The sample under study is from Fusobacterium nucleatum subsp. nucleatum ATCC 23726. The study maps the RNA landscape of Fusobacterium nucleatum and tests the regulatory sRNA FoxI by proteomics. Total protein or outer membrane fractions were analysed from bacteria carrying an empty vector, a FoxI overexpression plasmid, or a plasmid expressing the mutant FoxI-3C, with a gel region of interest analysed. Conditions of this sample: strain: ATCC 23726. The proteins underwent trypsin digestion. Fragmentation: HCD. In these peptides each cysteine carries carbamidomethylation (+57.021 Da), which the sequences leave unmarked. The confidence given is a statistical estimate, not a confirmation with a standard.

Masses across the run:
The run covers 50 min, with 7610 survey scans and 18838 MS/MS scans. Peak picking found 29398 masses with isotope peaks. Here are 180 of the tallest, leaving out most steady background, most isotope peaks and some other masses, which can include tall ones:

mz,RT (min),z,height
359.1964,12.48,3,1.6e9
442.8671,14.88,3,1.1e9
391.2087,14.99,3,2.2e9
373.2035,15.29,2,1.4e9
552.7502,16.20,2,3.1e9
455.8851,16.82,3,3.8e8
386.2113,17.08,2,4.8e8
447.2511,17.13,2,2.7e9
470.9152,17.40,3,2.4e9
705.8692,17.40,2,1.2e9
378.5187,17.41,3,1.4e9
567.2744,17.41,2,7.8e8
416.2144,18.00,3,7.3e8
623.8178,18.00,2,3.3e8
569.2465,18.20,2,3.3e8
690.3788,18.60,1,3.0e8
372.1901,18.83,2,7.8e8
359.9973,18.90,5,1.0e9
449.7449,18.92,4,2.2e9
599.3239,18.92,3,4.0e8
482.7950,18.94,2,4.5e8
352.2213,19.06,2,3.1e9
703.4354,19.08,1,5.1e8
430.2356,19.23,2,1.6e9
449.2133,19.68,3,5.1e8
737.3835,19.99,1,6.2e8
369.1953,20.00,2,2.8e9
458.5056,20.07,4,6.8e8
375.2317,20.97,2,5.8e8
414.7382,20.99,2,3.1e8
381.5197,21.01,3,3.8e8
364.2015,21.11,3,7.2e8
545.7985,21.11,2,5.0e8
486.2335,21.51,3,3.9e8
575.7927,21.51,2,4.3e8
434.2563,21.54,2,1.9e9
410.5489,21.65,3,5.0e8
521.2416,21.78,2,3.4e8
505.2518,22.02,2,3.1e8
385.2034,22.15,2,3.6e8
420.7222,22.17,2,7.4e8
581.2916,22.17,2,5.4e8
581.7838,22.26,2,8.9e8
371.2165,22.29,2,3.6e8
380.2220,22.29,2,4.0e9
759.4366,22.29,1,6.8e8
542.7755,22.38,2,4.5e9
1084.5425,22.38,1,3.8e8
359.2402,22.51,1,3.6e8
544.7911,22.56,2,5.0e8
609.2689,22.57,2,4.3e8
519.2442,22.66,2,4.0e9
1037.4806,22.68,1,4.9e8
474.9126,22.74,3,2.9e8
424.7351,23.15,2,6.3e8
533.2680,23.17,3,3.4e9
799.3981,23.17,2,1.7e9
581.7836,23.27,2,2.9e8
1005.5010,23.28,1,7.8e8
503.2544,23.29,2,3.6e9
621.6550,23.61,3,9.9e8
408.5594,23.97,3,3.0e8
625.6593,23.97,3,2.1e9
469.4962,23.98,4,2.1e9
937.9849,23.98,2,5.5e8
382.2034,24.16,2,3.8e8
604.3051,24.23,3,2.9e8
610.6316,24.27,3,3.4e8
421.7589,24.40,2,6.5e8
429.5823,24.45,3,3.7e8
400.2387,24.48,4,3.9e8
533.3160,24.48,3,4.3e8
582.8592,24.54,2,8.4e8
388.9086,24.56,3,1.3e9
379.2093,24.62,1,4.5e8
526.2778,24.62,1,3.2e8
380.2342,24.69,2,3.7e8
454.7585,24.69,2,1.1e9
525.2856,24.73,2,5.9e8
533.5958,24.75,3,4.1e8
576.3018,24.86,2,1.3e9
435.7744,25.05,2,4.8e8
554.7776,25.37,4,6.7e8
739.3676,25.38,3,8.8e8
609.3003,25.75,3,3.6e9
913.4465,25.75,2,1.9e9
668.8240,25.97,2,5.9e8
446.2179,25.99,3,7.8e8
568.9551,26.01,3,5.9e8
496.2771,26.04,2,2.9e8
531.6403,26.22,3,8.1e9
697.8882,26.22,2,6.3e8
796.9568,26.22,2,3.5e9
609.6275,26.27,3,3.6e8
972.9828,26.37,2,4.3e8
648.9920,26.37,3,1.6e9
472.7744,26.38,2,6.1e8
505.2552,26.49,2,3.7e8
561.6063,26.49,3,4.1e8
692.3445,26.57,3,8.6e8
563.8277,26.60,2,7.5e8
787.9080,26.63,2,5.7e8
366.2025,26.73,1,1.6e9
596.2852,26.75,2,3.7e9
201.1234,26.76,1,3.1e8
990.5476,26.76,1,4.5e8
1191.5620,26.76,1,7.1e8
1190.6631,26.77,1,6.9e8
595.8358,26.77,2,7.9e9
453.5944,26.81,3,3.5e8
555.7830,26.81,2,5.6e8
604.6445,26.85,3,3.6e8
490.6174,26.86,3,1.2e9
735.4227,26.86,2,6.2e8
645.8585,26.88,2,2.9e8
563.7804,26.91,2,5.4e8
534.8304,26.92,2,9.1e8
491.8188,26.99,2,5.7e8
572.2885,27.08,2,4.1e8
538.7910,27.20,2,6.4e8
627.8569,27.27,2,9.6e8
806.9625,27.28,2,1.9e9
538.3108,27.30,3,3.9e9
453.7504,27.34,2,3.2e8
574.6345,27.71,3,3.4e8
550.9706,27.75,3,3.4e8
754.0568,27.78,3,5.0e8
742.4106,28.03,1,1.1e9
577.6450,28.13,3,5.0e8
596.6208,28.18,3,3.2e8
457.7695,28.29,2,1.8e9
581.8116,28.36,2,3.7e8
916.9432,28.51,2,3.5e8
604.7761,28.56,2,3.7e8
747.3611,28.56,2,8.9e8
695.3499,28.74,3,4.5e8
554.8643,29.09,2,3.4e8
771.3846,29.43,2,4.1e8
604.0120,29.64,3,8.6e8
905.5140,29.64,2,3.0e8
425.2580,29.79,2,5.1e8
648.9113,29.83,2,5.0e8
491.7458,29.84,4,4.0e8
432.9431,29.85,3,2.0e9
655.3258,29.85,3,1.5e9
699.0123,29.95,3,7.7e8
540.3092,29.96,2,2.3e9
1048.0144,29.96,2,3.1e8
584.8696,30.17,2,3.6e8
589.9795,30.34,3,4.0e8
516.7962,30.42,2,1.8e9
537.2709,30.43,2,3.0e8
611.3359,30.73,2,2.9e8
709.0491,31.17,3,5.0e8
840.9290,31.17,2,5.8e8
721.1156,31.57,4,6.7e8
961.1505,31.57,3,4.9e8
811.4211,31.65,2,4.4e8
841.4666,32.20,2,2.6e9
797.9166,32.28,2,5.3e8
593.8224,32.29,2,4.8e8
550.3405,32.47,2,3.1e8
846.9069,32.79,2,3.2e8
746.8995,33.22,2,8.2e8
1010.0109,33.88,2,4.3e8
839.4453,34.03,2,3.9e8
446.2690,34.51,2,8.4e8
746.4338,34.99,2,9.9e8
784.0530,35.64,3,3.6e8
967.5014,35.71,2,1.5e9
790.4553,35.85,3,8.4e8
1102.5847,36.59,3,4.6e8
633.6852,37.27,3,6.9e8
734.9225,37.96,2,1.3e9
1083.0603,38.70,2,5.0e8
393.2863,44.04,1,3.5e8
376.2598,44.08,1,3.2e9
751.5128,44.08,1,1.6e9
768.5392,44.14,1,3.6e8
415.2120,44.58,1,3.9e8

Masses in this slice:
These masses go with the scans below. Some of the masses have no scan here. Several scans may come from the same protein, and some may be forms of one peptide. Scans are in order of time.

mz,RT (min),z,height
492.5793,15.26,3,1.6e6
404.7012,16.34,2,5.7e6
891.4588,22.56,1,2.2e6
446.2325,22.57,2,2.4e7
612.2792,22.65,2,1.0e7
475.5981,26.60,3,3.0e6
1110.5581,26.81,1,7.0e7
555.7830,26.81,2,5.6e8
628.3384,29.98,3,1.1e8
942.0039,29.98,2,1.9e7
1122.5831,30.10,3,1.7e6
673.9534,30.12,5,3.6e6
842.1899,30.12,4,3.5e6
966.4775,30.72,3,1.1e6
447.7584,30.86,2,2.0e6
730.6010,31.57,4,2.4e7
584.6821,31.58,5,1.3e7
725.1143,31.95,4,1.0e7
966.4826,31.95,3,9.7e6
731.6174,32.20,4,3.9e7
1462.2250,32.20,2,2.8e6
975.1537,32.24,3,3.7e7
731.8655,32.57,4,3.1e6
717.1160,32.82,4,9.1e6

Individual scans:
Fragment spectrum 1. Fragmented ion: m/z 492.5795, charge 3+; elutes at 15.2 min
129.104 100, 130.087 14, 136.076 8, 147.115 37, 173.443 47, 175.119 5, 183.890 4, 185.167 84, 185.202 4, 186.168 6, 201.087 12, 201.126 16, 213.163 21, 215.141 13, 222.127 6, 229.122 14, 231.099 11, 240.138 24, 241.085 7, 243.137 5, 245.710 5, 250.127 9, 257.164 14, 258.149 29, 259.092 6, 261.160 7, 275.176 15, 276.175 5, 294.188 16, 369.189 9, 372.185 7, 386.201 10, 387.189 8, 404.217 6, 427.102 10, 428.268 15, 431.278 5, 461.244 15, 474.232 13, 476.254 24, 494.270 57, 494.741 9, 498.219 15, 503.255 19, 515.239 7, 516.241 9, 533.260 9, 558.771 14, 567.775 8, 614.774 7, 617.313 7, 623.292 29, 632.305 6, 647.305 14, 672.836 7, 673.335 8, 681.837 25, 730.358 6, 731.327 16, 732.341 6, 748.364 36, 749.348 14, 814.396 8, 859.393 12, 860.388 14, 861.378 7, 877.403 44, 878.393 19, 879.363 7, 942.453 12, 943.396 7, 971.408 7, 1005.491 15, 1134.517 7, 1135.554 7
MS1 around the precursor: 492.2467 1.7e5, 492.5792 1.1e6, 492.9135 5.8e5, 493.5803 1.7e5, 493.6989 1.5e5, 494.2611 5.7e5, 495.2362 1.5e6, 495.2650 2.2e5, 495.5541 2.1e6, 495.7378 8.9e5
First choice: IVEEKETNEEQK - 99%
Peak assignments: y1-H2O at 129.10, y1-NH3 at 130.09, y1 at 147.12, a2 at 185.17, b2 at 213.16, y2-H2O at 257.16, y2-NH3 at 258.15, y2 at 275.18, y3-H2O at 386.20, y3-NH3 at 387.19, y3 at 404.22, y8-NH3^2 at 494.74, y8^2 at 503.26, y4-NH3 at 516.24, y4 at 533.26, y9-H2O^2 at 558.77, y9^2 at 567.78, y10-H2O^2 at 623.29, y10^2 at 632.31, y5 at 647.31, y11-H2O^2 at 672.84, y11-H2O^2 iso1 at 673.34, y11^2 at 681.84, y6-H2O at 730.36, y6-NH3 at 731.33, y6 at 748.36, y7-H2O at 859.39, y7-NH3 at 860.39, y7 at 877.40, y8 at 1005.49, y9 at 1134.52

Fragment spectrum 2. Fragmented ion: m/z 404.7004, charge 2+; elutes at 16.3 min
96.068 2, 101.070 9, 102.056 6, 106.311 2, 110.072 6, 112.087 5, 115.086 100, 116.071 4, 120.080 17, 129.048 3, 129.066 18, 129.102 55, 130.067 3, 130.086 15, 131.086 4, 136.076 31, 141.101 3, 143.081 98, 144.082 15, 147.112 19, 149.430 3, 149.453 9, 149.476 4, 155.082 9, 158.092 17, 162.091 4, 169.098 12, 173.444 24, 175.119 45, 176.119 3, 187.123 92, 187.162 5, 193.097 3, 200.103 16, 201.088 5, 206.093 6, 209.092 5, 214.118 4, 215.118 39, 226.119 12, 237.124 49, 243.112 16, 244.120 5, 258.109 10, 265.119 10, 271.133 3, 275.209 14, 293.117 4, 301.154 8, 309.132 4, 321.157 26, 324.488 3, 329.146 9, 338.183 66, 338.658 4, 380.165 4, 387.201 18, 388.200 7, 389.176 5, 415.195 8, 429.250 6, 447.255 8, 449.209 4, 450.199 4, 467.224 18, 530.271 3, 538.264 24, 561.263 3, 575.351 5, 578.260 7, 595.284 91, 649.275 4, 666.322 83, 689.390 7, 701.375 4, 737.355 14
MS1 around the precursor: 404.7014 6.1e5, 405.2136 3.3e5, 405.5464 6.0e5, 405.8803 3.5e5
First choice: AAAGAEYR - 99%
Peak assignments: internal-AG-CO at 101.07, E immonium at 102.06, R-NH3 immonium at 112.09, a2 at 115.09, internal-AG at 129.07, internal-AG iso1 at 130.07, Y immonium at 136.08, b2 at 143.08, y1-NH3 at 158.09, y1 at 175.12, internal-AAG at 200.10, internal-AE at 201.09, b3 at 214.12, internal-GAE at 258.11, y2-NH3 at 321.16, internal-AGAE at 329.15, y2 at 338.18, y3-H2O at 449.21, y3-NH3 at 450.20, y3 at 467.22, y4 at 538.26, y5-NH3 at 578.26, y5 at 595.28, y6 at 666.32, y7 at 737.36

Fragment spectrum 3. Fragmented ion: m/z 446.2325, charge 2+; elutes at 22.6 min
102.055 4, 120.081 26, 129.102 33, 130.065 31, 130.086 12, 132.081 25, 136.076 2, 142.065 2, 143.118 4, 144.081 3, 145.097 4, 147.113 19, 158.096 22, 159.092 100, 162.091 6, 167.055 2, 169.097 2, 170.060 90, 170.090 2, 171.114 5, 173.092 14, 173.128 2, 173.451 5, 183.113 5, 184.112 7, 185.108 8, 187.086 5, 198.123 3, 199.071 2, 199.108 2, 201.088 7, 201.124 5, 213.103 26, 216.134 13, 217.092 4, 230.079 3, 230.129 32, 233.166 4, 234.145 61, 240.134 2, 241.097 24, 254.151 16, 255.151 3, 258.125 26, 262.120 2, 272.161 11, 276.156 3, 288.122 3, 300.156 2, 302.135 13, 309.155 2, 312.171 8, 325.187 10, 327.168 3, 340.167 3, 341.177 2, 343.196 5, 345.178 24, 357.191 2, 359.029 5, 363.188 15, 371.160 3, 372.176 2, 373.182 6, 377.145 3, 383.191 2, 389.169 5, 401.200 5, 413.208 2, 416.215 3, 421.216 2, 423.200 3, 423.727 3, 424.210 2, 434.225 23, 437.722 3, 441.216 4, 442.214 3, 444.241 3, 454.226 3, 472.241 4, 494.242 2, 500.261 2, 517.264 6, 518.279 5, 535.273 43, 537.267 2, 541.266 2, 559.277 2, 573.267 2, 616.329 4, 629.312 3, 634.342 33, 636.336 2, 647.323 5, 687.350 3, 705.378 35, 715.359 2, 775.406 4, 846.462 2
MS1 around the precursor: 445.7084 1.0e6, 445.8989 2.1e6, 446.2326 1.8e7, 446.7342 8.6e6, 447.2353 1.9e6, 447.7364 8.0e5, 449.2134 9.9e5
First choice: WAVTAESK - 99%
Peak assignments: E immonium at 102.06, y1-H2O at 129.10, y1-NH3 at 130.09, internal-AV-CO at 143.12, internal-TA-CO at 145.10, y1 at 147.11, W immonium at 159.09, internal-AV at 171.11, internal-TA at 173.09, internal-VT-CO at 173.13, internal-VT-H2O at 183.11, internal-AE at 201.09, internal-VT at 201.12, y2-H2O at 216.13, a2 at 230.13, y2 at 234.15, internal-AVT-H2O at 254.15, b2 at 258.13, internal-AVT at 272.16, internal-AES at 288.12, internal-TAE at 302.14, internal-AVTA at 343.20, y3-H2O at 345.18, b3 at 357.19, y3 at 363.19, internal-TAES at 389.17, internal-VTAE at 401.20, y4-H2O at 416.22, y4 at 434.23, parent-NH3^2 at 437.72, y5-H2O at 517.26, y5 at 535.27, y6-H2O at 616.33, y6 at 634.34, y7 at 705.38

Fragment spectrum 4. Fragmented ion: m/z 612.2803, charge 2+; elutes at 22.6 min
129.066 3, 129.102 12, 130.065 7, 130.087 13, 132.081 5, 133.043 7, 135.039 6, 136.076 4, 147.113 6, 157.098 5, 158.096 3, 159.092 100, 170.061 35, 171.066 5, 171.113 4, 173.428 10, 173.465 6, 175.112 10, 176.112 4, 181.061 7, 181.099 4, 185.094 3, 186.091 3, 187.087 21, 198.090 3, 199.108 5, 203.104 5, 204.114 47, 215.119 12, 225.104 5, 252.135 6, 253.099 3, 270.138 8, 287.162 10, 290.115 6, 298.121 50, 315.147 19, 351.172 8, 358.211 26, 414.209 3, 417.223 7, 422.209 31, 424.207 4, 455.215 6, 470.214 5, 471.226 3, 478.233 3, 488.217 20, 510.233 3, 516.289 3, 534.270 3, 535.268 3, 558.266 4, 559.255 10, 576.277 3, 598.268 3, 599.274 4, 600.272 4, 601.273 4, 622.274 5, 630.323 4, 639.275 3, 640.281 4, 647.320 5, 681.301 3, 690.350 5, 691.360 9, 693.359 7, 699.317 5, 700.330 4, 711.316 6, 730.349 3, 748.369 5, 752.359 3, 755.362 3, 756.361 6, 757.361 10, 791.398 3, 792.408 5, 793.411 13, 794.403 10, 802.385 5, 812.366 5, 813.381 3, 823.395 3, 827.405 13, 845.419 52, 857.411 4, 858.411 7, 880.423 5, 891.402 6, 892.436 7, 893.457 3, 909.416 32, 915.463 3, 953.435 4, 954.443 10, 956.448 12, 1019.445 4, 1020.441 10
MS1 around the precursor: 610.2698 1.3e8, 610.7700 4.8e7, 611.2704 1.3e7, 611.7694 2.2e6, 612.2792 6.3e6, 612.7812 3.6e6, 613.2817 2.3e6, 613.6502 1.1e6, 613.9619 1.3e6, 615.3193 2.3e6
First choice: WQPTAW[+31.9898]AGM[+15.9949]K - 90%
Peak assignments: y1-H2O at 129.10, y1-NH3 at 130.09, y1 at 147.11, W immonium at 159.09, b2-NH3 at 298.12, b2 at 315.15, y3 at 351.17, y4-CH4SO at 358.21, y4 at 422.21, y8^2 at 455.22, internal-PTAW[+31.9898] at 488.22, y9-H2O^2 at 510.23, internal-PTAW[+31.9898]A at 559.26, y5-CH4SO at 576.28, y5 at 640.28, y6-CH4SO at 647.32, y6 at 711.32, y7-CH4SO at 748.37, y7 at 812.37, y8-CH4SO at 845.42, y8-H2O at 891.40, y8 at 909.42, y9-NH3 at 1020.44

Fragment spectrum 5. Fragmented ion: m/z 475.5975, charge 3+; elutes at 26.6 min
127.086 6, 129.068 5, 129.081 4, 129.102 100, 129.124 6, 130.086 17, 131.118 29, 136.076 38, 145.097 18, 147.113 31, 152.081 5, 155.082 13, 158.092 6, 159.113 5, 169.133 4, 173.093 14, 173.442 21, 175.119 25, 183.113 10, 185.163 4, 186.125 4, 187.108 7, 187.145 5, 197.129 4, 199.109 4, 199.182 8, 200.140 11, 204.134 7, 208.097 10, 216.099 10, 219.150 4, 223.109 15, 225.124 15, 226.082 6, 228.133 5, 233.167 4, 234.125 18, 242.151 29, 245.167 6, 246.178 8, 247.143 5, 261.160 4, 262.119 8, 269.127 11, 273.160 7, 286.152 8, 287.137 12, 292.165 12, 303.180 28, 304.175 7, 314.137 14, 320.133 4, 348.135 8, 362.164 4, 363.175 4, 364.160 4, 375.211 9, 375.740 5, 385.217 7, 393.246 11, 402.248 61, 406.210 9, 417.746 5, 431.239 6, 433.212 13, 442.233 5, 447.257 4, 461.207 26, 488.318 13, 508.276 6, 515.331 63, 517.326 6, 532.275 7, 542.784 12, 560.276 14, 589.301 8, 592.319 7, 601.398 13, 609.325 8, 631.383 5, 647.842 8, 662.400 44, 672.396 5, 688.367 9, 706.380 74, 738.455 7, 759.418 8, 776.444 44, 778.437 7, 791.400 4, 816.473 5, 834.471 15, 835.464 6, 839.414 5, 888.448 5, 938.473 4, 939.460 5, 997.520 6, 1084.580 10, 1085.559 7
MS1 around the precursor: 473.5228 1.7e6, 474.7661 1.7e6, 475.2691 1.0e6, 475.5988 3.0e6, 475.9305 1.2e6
First choice: LQVSYKPTDFVK - 99%
Peak assignments: y1-H2O at 129.10, y1-NH3 at 130.09, Y immonium at 136.08, y1 at 147.11, y3^2 at 197.13, b2-NH3 at 225.12, b2 at 242.15, y2 at 246.18, internal-PTD at 314.14, y3 at 393.25, y7^2 at 417.75, y4 at 508.28, y9^2 at 542.78, y10^2 at 592.32, y5 at 609.33, y11-NH3^2 at 647.84, y6-H2O at 688.37, y6 at 706.38, b7 at 816.47, y7 at 834.47, y8 at 997.52, y9 at 1084.58

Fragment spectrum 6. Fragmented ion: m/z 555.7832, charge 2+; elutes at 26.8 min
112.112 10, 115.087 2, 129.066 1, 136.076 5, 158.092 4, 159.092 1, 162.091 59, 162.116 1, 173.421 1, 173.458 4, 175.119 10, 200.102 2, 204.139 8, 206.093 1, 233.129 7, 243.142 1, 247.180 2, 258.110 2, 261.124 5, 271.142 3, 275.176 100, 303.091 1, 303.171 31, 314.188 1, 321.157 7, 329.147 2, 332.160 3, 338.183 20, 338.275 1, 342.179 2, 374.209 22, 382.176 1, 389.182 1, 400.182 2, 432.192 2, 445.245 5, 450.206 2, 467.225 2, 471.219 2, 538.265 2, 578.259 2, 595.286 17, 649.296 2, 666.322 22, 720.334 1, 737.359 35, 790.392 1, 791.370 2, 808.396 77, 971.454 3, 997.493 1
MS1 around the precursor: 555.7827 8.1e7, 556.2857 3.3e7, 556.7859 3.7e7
Against scan 2, this peptide measures about 302.17 Da heavier. Recurring here: that scan's y1, y2, y3, y4, y5, y6 and y7. Shifted by that mass: that scan's b2 to 445.25 (b4 here).
First choice: [+26.0157]-LYAAAGAEYR - 85%
Peak assignments: a1 at 112.11, internal-AG at 129.07, Y immonium at 136.08, y1-NH3 at 158.09, y1 at 175.12, internal-AAG at 200.10, internal-GAE at 258.11, internal-AAAG at 271.14, a2 at 275.18, b2 at 303.17, y2-NH3 at 321.16, internal-AGAE at 329.15, y2 at 338.18, b3 at 374.21, b4 at 445.25, y3 at 467.23, y4 at 538.27, y5-NH3 at 578.26, y5 at 595.29, y6-NH3 at 649.30, y6 at 666.32, y7-NH3 at 720.33, y7 at 737.36, y8-H2O at 790.39, y8-NH3 at 791.37, y8 at 808.40, y9 at 971.45

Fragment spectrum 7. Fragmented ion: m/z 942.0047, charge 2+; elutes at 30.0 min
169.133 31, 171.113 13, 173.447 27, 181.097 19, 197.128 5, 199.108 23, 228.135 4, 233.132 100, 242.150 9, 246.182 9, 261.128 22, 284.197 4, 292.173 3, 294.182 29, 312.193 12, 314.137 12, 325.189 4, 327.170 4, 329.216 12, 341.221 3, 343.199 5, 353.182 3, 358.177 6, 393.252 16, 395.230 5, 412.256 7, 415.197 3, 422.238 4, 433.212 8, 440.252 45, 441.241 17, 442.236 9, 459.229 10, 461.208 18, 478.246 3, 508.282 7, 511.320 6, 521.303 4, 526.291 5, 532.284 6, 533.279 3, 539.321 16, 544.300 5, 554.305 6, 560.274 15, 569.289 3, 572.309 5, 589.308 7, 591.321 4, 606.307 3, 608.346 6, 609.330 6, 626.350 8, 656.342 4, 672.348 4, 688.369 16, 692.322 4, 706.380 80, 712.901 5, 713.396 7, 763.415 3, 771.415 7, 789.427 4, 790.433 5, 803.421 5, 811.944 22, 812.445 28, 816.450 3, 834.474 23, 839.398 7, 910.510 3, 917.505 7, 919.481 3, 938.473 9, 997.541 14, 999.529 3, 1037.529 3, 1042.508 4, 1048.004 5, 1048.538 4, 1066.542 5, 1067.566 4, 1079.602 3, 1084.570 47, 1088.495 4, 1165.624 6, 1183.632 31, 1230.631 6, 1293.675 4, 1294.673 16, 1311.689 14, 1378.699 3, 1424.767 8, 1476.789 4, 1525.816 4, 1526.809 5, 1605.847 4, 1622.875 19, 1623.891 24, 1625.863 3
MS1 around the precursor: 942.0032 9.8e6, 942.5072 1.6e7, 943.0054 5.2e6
Relative to scan 5, this peptide measures about 458.22 Da heavier. Recurring here: that scan's y2, y3, y4, y5, y6, y7, y8 and y9.
First choice: M[+15.9949]LPTLQVSYKPTDFVK - 99%
Peak assignments: internal-PT-CO at 171.11, internal-PT-H2O at 181.10, b2-CH4SO at 197.13, internal-PT at 199.11, internal-QV at 228.14, a2 at 233.13, internal-LQ at 242.15, y2 at 246.18, b2 at 261.13, b3-CH4SO at 294.18, internal-LPT at 312.19, internal-PTD at 314.14, internal-TLQ-H2O at 325.19, internal-LQV at 341.22, internal-TLQ at 343.20, b3 at 358.18, y3 at 393.25, b4-CH4SO at 395.23, internal-PTLQ at 440.25, b4 at 459.23, y4 at 508.28, internal-PTLQV at 539.32, b5-H2O at 554.31, internal-PTDFV at 560.27, b5 at 572.31, b10^2 at 589.31, y5-H2O at 591.32, y5 at 609.33, internal-PTLQVS at 626.35, y11^2 at 656.34, b12^2 at 688.37, y6 at 706.38, y12^2 at 712.90, y12^2 iso1 at 713.40, y13^2 at 763.42, y14-NH3^2 at 803.42, y14^2 at 811.94, y14^2 iso1 at 812.45, y7-H2O at 816.45, y7 at 834.47, y8 at 997.54, y9-H2O at 1066.54, y9 at 1084.57, y10-H2O at 1165.62, y10 at 1183.63, y11-H2O at 1293.68, y11-NH3 at 1294.67, y11 at 1311.69, y12 at 1424.77, y13 at 1525.82, y13 iso1 at 1526.81, y14-NH3 at 1605.85, y14 at 1622.88, y14 iso1 at 1623.89

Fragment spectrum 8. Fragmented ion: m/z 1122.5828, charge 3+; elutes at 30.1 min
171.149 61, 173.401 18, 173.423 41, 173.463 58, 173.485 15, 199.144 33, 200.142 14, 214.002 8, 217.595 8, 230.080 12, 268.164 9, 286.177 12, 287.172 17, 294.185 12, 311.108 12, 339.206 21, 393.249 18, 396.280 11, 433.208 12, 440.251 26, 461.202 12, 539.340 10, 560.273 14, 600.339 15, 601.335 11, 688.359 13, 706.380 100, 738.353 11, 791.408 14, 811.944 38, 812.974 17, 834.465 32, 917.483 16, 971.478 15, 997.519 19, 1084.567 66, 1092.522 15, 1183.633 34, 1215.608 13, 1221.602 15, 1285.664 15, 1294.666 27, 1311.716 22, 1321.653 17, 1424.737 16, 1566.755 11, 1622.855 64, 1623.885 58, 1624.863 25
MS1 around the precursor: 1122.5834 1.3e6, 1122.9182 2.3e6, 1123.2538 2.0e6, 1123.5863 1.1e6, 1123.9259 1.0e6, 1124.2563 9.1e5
Against scan 7, the neutral mass is about 1482.73 Da heavier. Recurring here: scan 7's y6, y7, y8, y9, y10, y11, y14 and y14^2.
First choice: VVSAKDSNKYEVYM[+15.9949]LPTLQVSYKPTDFVK - 90%
Peak assignments: a2 at 171.15, b2 at 199.14, b3-H2O at 268.16, b3 at 286.18, internal-SAK at 287.17, internal-YM[+15.9949] at 311.11, b4-H2O at 339.21, y3 at 393.25, internal-PTLQ at 440.25, internal-PTDF at 461.20, internal-PTDFV at 560.27, b6 at 600.34, y6-H2O at 688.36, y6 at 706.38, y14^2 at 811.94, y7 at 834.47, b17^2 at 971.48, y8 at 997.52, y9 at 1084.57, y10 at 1183.63, b11 at 1221.60, y11-NH3 at 1294.67, y11 at 1311.72, y14 at 1622.86, y28-H2O^2 at 1624.86

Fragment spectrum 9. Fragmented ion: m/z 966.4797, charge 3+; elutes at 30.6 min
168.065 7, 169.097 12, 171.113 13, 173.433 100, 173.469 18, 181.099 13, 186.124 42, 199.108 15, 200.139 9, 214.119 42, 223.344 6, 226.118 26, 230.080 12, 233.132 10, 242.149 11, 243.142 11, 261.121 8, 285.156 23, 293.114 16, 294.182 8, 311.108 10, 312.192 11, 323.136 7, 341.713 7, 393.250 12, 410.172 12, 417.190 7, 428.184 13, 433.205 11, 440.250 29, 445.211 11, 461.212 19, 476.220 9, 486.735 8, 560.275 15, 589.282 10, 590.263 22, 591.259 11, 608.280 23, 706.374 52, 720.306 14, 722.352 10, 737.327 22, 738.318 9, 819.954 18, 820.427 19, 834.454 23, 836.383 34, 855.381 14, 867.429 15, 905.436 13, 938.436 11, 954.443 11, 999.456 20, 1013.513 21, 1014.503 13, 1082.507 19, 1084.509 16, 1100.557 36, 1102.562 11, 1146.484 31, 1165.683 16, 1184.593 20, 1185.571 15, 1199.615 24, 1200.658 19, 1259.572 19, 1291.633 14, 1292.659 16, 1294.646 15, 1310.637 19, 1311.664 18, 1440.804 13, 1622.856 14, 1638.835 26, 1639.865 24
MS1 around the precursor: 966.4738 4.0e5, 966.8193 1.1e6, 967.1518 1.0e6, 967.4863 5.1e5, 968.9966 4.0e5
First choice: none found

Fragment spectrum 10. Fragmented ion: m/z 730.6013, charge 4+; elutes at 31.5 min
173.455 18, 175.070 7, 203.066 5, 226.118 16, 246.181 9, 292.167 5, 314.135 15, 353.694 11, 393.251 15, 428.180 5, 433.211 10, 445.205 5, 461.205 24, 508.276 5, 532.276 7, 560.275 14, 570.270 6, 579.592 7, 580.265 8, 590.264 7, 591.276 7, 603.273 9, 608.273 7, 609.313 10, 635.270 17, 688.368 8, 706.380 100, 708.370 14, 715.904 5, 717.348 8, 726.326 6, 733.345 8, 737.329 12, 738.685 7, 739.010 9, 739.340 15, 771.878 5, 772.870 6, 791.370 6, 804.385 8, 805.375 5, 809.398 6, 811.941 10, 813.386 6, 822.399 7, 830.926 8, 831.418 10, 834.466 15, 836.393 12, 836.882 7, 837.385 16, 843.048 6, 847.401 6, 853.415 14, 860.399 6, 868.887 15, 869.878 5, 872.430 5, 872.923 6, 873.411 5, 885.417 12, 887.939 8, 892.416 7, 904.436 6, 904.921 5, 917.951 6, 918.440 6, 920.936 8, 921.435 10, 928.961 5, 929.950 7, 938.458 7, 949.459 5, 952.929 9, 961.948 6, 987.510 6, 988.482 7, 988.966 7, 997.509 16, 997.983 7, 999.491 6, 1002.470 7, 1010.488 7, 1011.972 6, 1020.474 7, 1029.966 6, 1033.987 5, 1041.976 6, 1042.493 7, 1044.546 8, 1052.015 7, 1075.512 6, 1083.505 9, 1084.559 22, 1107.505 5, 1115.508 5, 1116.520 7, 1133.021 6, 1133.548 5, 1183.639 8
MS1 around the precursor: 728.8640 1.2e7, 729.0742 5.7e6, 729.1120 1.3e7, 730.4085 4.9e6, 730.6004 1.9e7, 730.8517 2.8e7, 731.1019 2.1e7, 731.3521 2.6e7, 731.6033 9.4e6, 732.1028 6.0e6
First choice: unknown

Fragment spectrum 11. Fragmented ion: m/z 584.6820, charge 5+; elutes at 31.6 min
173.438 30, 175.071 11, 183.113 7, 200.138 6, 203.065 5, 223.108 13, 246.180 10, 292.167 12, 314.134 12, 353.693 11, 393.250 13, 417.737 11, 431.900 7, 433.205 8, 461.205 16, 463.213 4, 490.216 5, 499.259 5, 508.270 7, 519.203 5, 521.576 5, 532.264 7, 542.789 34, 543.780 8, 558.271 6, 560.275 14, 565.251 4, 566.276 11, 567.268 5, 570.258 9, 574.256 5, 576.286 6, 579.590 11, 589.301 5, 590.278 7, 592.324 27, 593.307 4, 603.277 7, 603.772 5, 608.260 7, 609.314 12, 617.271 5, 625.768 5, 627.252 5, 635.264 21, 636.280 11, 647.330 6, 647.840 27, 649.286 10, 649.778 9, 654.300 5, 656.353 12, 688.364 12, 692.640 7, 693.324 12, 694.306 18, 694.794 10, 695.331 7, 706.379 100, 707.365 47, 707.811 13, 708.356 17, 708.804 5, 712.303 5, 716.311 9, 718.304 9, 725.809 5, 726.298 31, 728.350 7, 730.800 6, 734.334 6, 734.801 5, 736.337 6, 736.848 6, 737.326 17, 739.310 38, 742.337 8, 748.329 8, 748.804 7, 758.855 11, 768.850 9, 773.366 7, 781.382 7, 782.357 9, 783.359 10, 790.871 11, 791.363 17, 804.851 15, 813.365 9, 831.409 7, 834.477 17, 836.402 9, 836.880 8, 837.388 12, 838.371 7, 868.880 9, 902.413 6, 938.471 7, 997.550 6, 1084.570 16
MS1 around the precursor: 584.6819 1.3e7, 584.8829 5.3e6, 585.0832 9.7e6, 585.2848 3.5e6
First choice: unassigned

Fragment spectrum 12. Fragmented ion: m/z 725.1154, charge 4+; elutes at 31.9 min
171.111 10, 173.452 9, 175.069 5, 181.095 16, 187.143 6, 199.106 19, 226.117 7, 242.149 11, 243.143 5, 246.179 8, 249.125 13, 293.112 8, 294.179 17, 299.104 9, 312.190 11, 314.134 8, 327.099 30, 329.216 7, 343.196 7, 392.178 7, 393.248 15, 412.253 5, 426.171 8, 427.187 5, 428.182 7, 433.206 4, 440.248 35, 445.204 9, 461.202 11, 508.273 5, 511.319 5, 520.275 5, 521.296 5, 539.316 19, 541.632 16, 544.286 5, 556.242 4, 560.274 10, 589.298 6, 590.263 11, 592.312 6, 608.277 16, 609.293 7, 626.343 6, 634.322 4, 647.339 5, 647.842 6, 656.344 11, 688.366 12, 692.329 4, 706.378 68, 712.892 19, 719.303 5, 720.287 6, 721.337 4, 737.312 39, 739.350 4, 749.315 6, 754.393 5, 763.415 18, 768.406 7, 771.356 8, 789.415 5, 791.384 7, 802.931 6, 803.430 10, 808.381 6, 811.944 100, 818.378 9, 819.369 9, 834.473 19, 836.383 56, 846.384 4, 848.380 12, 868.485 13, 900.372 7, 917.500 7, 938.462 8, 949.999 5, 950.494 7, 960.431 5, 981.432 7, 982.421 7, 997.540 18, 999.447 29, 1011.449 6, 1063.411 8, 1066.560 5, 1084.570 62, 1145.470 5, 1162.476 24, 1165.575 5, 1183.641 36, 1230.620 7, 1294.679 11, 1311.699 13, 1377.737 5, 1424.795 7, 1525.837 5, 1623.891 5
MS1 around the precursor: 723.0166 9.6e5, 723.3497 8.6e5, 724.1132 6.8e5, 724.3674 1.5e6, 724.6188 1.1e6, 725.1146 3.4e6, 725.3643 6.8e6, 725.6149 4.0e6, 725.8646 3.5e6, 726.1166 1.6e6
Against scan 5, this peptide measures about 1472.66 Da heavier. Shared peaks include that scan's y2, y3, y4, y6, y7, y8, y9 and y10^2.
First choice: DSNKYEVYM[+31.9898]LPTLQVSYKPTDFVK - 90%
Peak assignments: a2 at 175.07, internal-LQ at 242.15, internal-NK at 243.14, y2 at 246.18, internal-YE at 293.11, internal-LPT-H2O at 294.18, b3-H2O at 299.10, internal-LPT at 312.19, internal-PTD at 314.13, internal-YM[+31.9898] at 327.10, internal-TLQ at 343.20, y3 at 393.25, internal-VYM[+31.9898] at 426.17, b4-H2O at 427.19, b4-NH3 at 428.18, internal-PTLQ at 440.25, b4 at 445.20, internal-PTDF at 461.20, y4 at 508.27, internal-KYEV at 520.28, internal-PTLQV at 539.32, y14^3 at 541.63, internal-PTDFV at 560.27, b5-H2O at 590.26, y10^2 at 592.31, b5 at 608.28, y11-H2O^2 at 647.34, y11-NH3^2 at 647.84, y11^2 at 656.34, y6-H2O at 688.37, y6 at 706.38, y12^2 at 712.89, b6-H2O at 719.30, b6-NH3 at 720.29, b6 at 737.31, y13^2 at 763.42, y14-H2O^2 at 802.93, y14-NH3^2 at 803.43, a7 at 808.38, y14^2 at 811.94, b7-H2O at 818.38, y7 at 834.47, b7 at 836.38, y15^2 at 868.49, y16^2 at 950.00, y16^2 iso1 at 950.49, b8-H2O at 981.43, b8-NH3 at 982.42, y8 at 997.54, b8 at 999.45, y9-H2O at 1066.56, y9 at 1084.57, b9 at 1162.48, y10 at 1183.64, y11-NH3 at 1294.68, y11 at 1311.70, y12 at 1424.80, y13 at 1525.84

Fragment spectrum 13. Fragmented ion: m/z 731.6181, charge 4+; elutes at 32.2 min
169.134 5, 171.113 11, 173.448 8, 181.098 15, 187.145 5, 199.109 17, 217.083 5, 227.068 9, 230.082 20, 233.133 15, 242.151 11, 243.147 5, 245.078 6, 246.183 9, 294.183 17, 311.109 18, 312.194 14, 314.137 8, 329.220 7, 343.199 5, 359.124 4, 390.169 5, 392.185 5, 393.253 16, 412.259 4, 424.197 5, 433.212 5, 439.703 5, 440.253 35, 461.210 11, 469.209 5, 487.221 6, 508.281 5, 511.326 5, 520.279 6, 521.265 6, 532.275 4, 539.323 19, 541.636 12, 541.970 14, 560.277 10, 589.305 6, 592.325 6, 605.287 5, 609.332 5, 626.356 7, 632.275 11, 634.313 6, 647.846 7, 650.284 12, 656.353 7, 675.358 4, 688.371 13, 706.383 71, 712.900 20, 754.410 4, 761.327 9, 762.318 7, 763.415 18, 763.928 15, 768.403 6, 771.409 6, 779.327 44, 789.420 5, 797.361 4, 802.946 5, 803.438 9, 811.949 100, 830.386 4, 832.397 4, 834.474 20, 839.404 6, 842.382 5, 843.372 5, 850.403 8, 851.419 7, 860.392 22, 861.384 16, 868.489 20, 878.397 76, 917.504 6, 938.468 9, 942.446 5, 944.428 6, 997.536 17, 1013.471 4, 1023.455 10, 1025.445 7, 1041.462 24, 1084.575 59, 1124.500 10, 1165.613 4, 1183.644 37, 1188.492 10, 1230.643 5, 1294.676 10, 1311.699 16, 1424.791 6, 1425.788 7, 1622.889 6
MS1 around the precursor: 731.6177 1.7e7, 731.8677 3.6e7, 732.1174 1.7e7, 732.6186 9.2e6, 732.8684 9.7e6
Against scan 8, the neutral mass is about 442.28 Da lighter. Shared peaks include scan 8's y6, y7, y8, y9, y10, y11, y14 and y14^2. Moved by the same mass: scan 8's b11 to 779.33 (b6 here).
First choice: [+42.0106]-DSNKYEVYM[+15.9949]LPTLQVSYKPTDFVK - 85%
Peak assignments: internal-PT-CO at 171.11, internal-PT-H2O at 181.10, internal-PT at 199.11, a2 at 217.08, b2-H2O at 227.07, internal-LQ at 242.15, internal-NK at 243.15, b2 at 245.08, y2 at 246.18, internal-LPT-H2O at 294.18, internal-YM[+15.9949] at 311.11, internal-LPT at 312.19, internal-PTD at 314.14, internal-TLQ at 343.20, b3 at 359.12, b6^2 at 390.17, internal-YEV at 392.19, y3 at 393.25, b7^2 at 439.70, internal-PTLQ at 440.25, internal-PTDF at 461.21, b4-H2O at 469.21, b4 at 487.22, y4 at 508.28, internal-KYEV at 520.28, internal-PTLQV at 539.32, y14^3 at 541.64, y14^3 iso1 at 541.97, internal-PTDFV at 560.28, y10^2 at 592.33, y5 at 609.33, internal-PTLQVS at 626.36, b5-H2O at 632.28, y11-NH3^2 at 647.85, b5 at 650.28, y11^2 at 656.35, y6-H2O at 688.37, y6 at 706.38, y12^2 at 712.90, y13-H2O^2 at 754.41, b6-H2O at 761.33, y13^2 at 763.42, b6 at 779.33, y14-H2O^2 at 802.95, y14-NH3^2 at 803.44, y14^2 at 811.95, y7 at 834.47, a7 at 850.40, b7-H2O at 860.39, y15^2 at 868.49, b7 at 878.40, y8 at 997.54, a8 at 1013.47, b8-H2O at 1023.46, b8 at 1041.46, y9 at 1084.58, b9-CH4SO at 1124.50, y10 at 1183.64, b9 at 1188.49, y11-NH3 at 1294.68, y11 at 1311.70, y12 at 1424.79, y12 iso1 at 1425.79, y14 at 1622.89

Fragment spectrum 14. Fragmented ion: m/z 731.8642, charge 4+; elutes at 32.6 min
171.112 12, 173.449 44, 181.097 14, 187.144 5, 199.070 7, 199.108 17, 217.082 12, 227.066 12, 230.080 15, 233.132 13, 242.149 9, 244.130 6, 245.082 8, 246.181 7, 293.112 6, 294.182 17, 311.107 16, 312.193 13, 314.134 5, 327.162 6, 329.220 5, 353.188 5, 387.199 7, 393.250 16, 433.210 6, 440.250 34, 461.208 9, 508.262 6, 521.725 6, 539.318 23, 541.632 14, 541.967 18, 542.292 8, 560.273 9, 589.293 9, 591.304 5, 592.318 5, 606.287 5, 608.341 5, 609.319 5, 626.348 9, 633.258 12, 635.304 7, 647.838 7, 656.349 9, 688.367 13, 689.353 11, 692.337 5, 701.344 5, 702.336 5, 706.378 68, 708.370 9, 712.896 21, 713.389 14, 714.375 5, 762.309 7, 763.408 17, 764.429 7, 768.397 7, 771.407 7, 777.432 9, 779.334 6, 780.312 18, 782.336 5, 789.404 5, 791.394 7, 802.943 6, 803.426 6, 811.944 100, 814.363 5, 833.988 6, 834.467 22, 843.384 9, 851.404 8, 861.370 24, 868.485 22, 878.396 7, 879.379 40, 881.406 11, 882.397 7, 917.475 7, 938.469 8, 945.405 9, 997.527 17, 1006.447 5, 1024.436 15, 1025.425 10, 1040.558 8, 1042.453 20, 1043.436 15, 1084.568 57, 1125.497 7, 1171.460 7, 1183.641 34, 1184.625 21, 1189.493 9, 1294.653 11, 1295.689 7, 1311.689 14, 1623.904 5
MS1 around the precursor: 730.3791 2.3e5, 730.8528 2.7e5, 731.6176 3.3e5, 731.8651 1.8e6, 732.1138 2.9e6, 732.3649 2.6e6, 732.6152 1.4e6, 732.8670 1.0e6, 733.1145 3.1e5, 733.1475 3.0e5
Relative to scan 13, this peptide measures about 0.98 Da heavier. Recurring here: scan 13's y10^2, y11, y11^2, y12^2, y13^2, y14^2, y14^3 and y15^2. Moved by the same mass: scan 13's b6 to 780.31, b7 to 879.38, b8 to 1042.45, b9 to 1189.49.
First choice: [+43.0058]-DSNKYEVYM[+15.9949]LPTLQVSYKPTDFVK - 80%
Peak assignments: internal-PT-CO at 171.11, internal-PT-H2O at 181.10, internal-TD-H2O at 199.07, internal-PT at 199.11, internal-TD at 217.08, internal-LQ at 242.15, y2 at 246.18, internal-YE at 293.11, internal-LPT-H2O at 294.18, internal-YM[+15.9949] at 311.11, internal-LPT at 312.19, internal-PTD at 314.13, y3 at 393.25, internal-PTLQ at 440.25, b8^2 at 521.73, internal-PTLQV at 539.32, y14^3 at 541.63, y14^3 iso1 at 541.97, internal-PTDFV at 560.27, y5-H2O at 591.30, y10^2 at 592.32, y5 at 609.32, internal-PTLQVS at 626.35, b5-H2O at 633.26, y11-NH3^2 at 647.84, y11^2 at 656.35, y6-H2O at 688.37, y6-NH3 at 689.35, y6 at 706.38, y12^2 at 712.90, b6-H2O at 762.31, y13^2 at 763.41, b6 at 780.31, y14-H2O^2 at 802.94, y14-NH3^2 at 803.43, y14^2 at 811.94, y7 at 834.47, b7-H2O at 861.37, y15^2 at 868.49, b7 at 879.38, y8 at 997.53, b8-H2O at 1024.44, b8-NH3 at 1025.43, b8 at 1042.45, y9 at 1084.57, b9-H2O at 1171.46, y10 at 1183.64, b9 at 1189.49, y11-NH3 at 1294.65, y11 at 1311.69

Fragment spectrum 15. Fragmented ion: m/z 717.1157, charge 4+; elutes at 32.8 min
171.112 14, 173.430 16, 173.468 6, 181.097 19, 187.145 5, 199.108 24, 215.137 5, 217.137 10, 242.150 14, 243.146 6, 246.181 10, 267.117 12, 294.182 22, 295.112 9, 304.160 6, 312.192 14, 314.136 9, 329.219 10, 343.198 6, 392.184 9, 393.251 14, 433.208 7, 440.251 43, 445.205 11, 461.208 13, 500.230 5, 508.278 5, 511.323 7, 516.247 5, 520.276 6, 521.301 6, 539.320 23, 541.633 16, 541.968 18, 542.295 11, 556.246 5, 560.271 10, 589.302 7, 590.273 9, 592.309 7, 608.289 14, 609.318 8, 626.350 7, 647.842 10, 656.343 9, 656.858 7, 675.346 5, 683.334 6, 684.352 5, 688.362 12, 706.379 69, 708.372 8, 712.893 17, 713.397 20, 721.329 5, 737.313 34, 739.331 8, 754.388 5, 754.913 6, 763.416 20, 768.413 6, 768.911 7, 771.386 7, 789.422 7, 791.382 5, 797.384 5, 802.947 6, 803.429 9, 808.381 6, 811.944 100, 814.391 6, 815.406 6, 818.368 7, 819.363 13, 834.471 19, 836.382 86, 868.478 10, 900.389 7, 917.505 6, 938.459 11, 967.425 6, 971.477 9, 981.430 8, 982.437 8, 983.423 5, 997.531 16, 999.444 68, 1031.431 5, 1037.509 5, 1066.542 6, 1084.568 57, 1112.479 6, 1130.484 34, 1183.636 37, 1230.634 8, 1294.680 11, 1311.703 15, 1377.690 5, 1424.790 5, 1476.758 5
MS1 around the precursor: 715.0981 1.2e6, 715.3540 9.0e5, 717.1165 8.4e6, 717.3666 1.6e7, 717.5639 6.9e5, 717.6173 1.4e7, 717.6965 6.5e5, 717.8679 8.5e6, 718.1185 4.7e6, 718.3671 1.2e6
Against scan 12, the neutral mass is about 32.00 Da lighter. The peaks in common include scan 12's y11, y11^2, y12, y12^2, y13^2, y14^2, y14^3 and y15^2. Shifted by that mass: that scan's b9 to 1130.48.
First choice: DSNKYEVYMLPTLQVSYKPTDFVK - 99%
Peak assignments: internal-PT-CO at 171.11, internal-PT-H2O at 181.10, internal-TL-CO at 187.15, internal-PT at 199.11, internal-TL at 215.14, internal-LQ at 242.15, internal-NK at 243.15, y2 at 246.18, internal-YM-CO at 267.12, internal-LPT-H2O at 294.18, internal-YM at 295.11, internal-LPT at 312.19, internal-PTD at 314.14, internal-TLQ at 343.20, internal-YEV at 392.18, y3 at 393.25, internal-PTLQ at 440.25, b4 at 445.21, b8^2 at 500.23, y4 at 508.28, internal-KYEV at 520.28, internal-PTLQV at 539.32, y14^3 at 541.63, y14^3 iso1 at 541.97, internal-PTDFV at 560.27, y5 at 609.32, internal-PTLQVS at 626.35, y11-NH3^2 at 647.84, y11^2 at 656.34, y6-H2O at 688.36, y6 at 706.38, y12^2 at 712.89, y12^2 iso1 at 713.40, b12^2 at 721.33, b6 at 737.31, y13-NH3^2 at 754.91, y13^2 at 763.42, y14-H2O^2 at 802.95, y14-NH3^2 at 803.43, a7 at 808.38, y14^2 at 811.94, b7-H2O at 818.37, b7-NH3 at 819.36, y7 at 834.47, b7 at 836.38, y15^2 at 868.48, b8-H2O at 981.43, b8-H2O iso1 at 982.44, y8 at 997.53, b8 at 999.44, y9-H2O at 1066.54, y9 at 1084.57, b9-H2O at 1112.48, b9 at 1130.48, y10 at 1183.64, y11-NH3 at 1294.68, y11 at 1311.70, y12 at 1424.79

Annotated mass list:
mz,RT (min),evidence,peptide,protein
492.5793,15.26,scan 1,IVEEKETNEEQK,glmU
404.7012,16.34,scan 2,AAAGAEYR,Major outer membrane protein (D5RCR8)
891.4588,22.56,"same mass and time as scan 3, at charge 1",WAVTAESK,Major outer membrane protein (D5RCR8)
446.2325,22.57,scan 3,WAVTAESK,Major outer membrane protein (D5RCR8)
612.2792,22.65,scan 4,WQPTAW[+31.9898]AGM[+15.9949]K,Major outer membrane protein (D5RCR8)
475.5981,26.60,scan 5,LQVSYKPTDFVK,Major outer membrane protein (D5RCR8)
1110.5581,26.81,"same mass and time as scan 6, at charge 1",[+26.0157]-LYAAAGAEYR,Major outer membrane protein (D5RCR8)
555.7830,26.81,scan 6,[+26.0157]-LYAAAGAEYR,Major outer membrane protein (D5RCR8)
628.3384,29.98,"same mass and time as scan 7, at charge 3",M[+15.9949]LPTLQVSYKPTDFVK,Major outer membrane protein (D5RCR8)
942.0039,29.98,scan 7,M[+15.9949]LPTLQVSYKPTDFVK,Major outer membrane protein (D5RCR8)
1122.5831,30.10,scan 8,VVSAKDSNKYEVYM[+15.9949]LPTLQVSYKPTDFVK,Major outer membrane protein (D5RCR8)
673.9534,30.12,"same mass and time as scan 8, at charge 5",VVSAKDSNKYEVYM[+15.9949]LPTLQVSYKPTDFVK,Major outer membrane protein (D5RCR8)
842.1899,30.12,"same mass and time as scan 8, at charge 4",VVSAKDSNKYEVYM[+15.9949]LPTLQVSYKPTDFVK,Major outer membrane protein (D5RCR8)
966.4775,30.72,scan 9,no label,-
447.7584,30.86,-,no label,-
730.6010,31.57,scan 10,no label,-
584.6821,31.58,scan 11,no label,-
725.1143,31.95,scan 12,DSNKYEVYM[+31.9898]LPTLQVSYKPTDFVK,Major outer membrane protein (D5RCR8)
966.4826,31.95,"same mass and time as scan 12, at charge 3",DSNKYEVYM[+31.9898]LPTLQVSYKPTDFVK,Major outer membrane protein (D5RCR8)
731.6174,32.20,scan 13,[+42.0106]-DSNKYEVYM[+15.9949]LPTLQVSYKPTDFVK,Major outer membrane protein (D5RCR8)
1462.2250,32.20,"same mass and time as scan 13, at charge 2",[+42.0106]-DSNKYEVYM[+15.9949]LPTLQVSYKPTDFVK,Major outer membrane protein (D5RCR8)
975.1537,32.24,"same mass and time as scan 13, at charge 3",[+42.0106]-DSNKYEVYM[+15.9949]LPTLQVSYKPTDFVK,Major outer membrane protein (D5RCR8)
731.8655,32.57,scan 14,[+43.0058]-DSNKYEVYM[+15.9949]LPTLQVSYKPTDFVK (uncertain),"Major outer membrane protein (D5RCR8), if the peptide is right"
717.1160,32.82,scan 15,DSNKYEVYMLPTLQVSYKPTDFVK,Major outer membrane protein (D5RCR8)

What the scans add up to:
- Scans 2, 3, 4, 5, 6, 7, 8, 12, 13 and 15: 8 peptides of Major outer membrane protein (HMPREF0397_1003, D5RCR8). These scans cover residues 303-341, 343-350 and 356-365 of its 368 residues. Scan 14 may belong here too.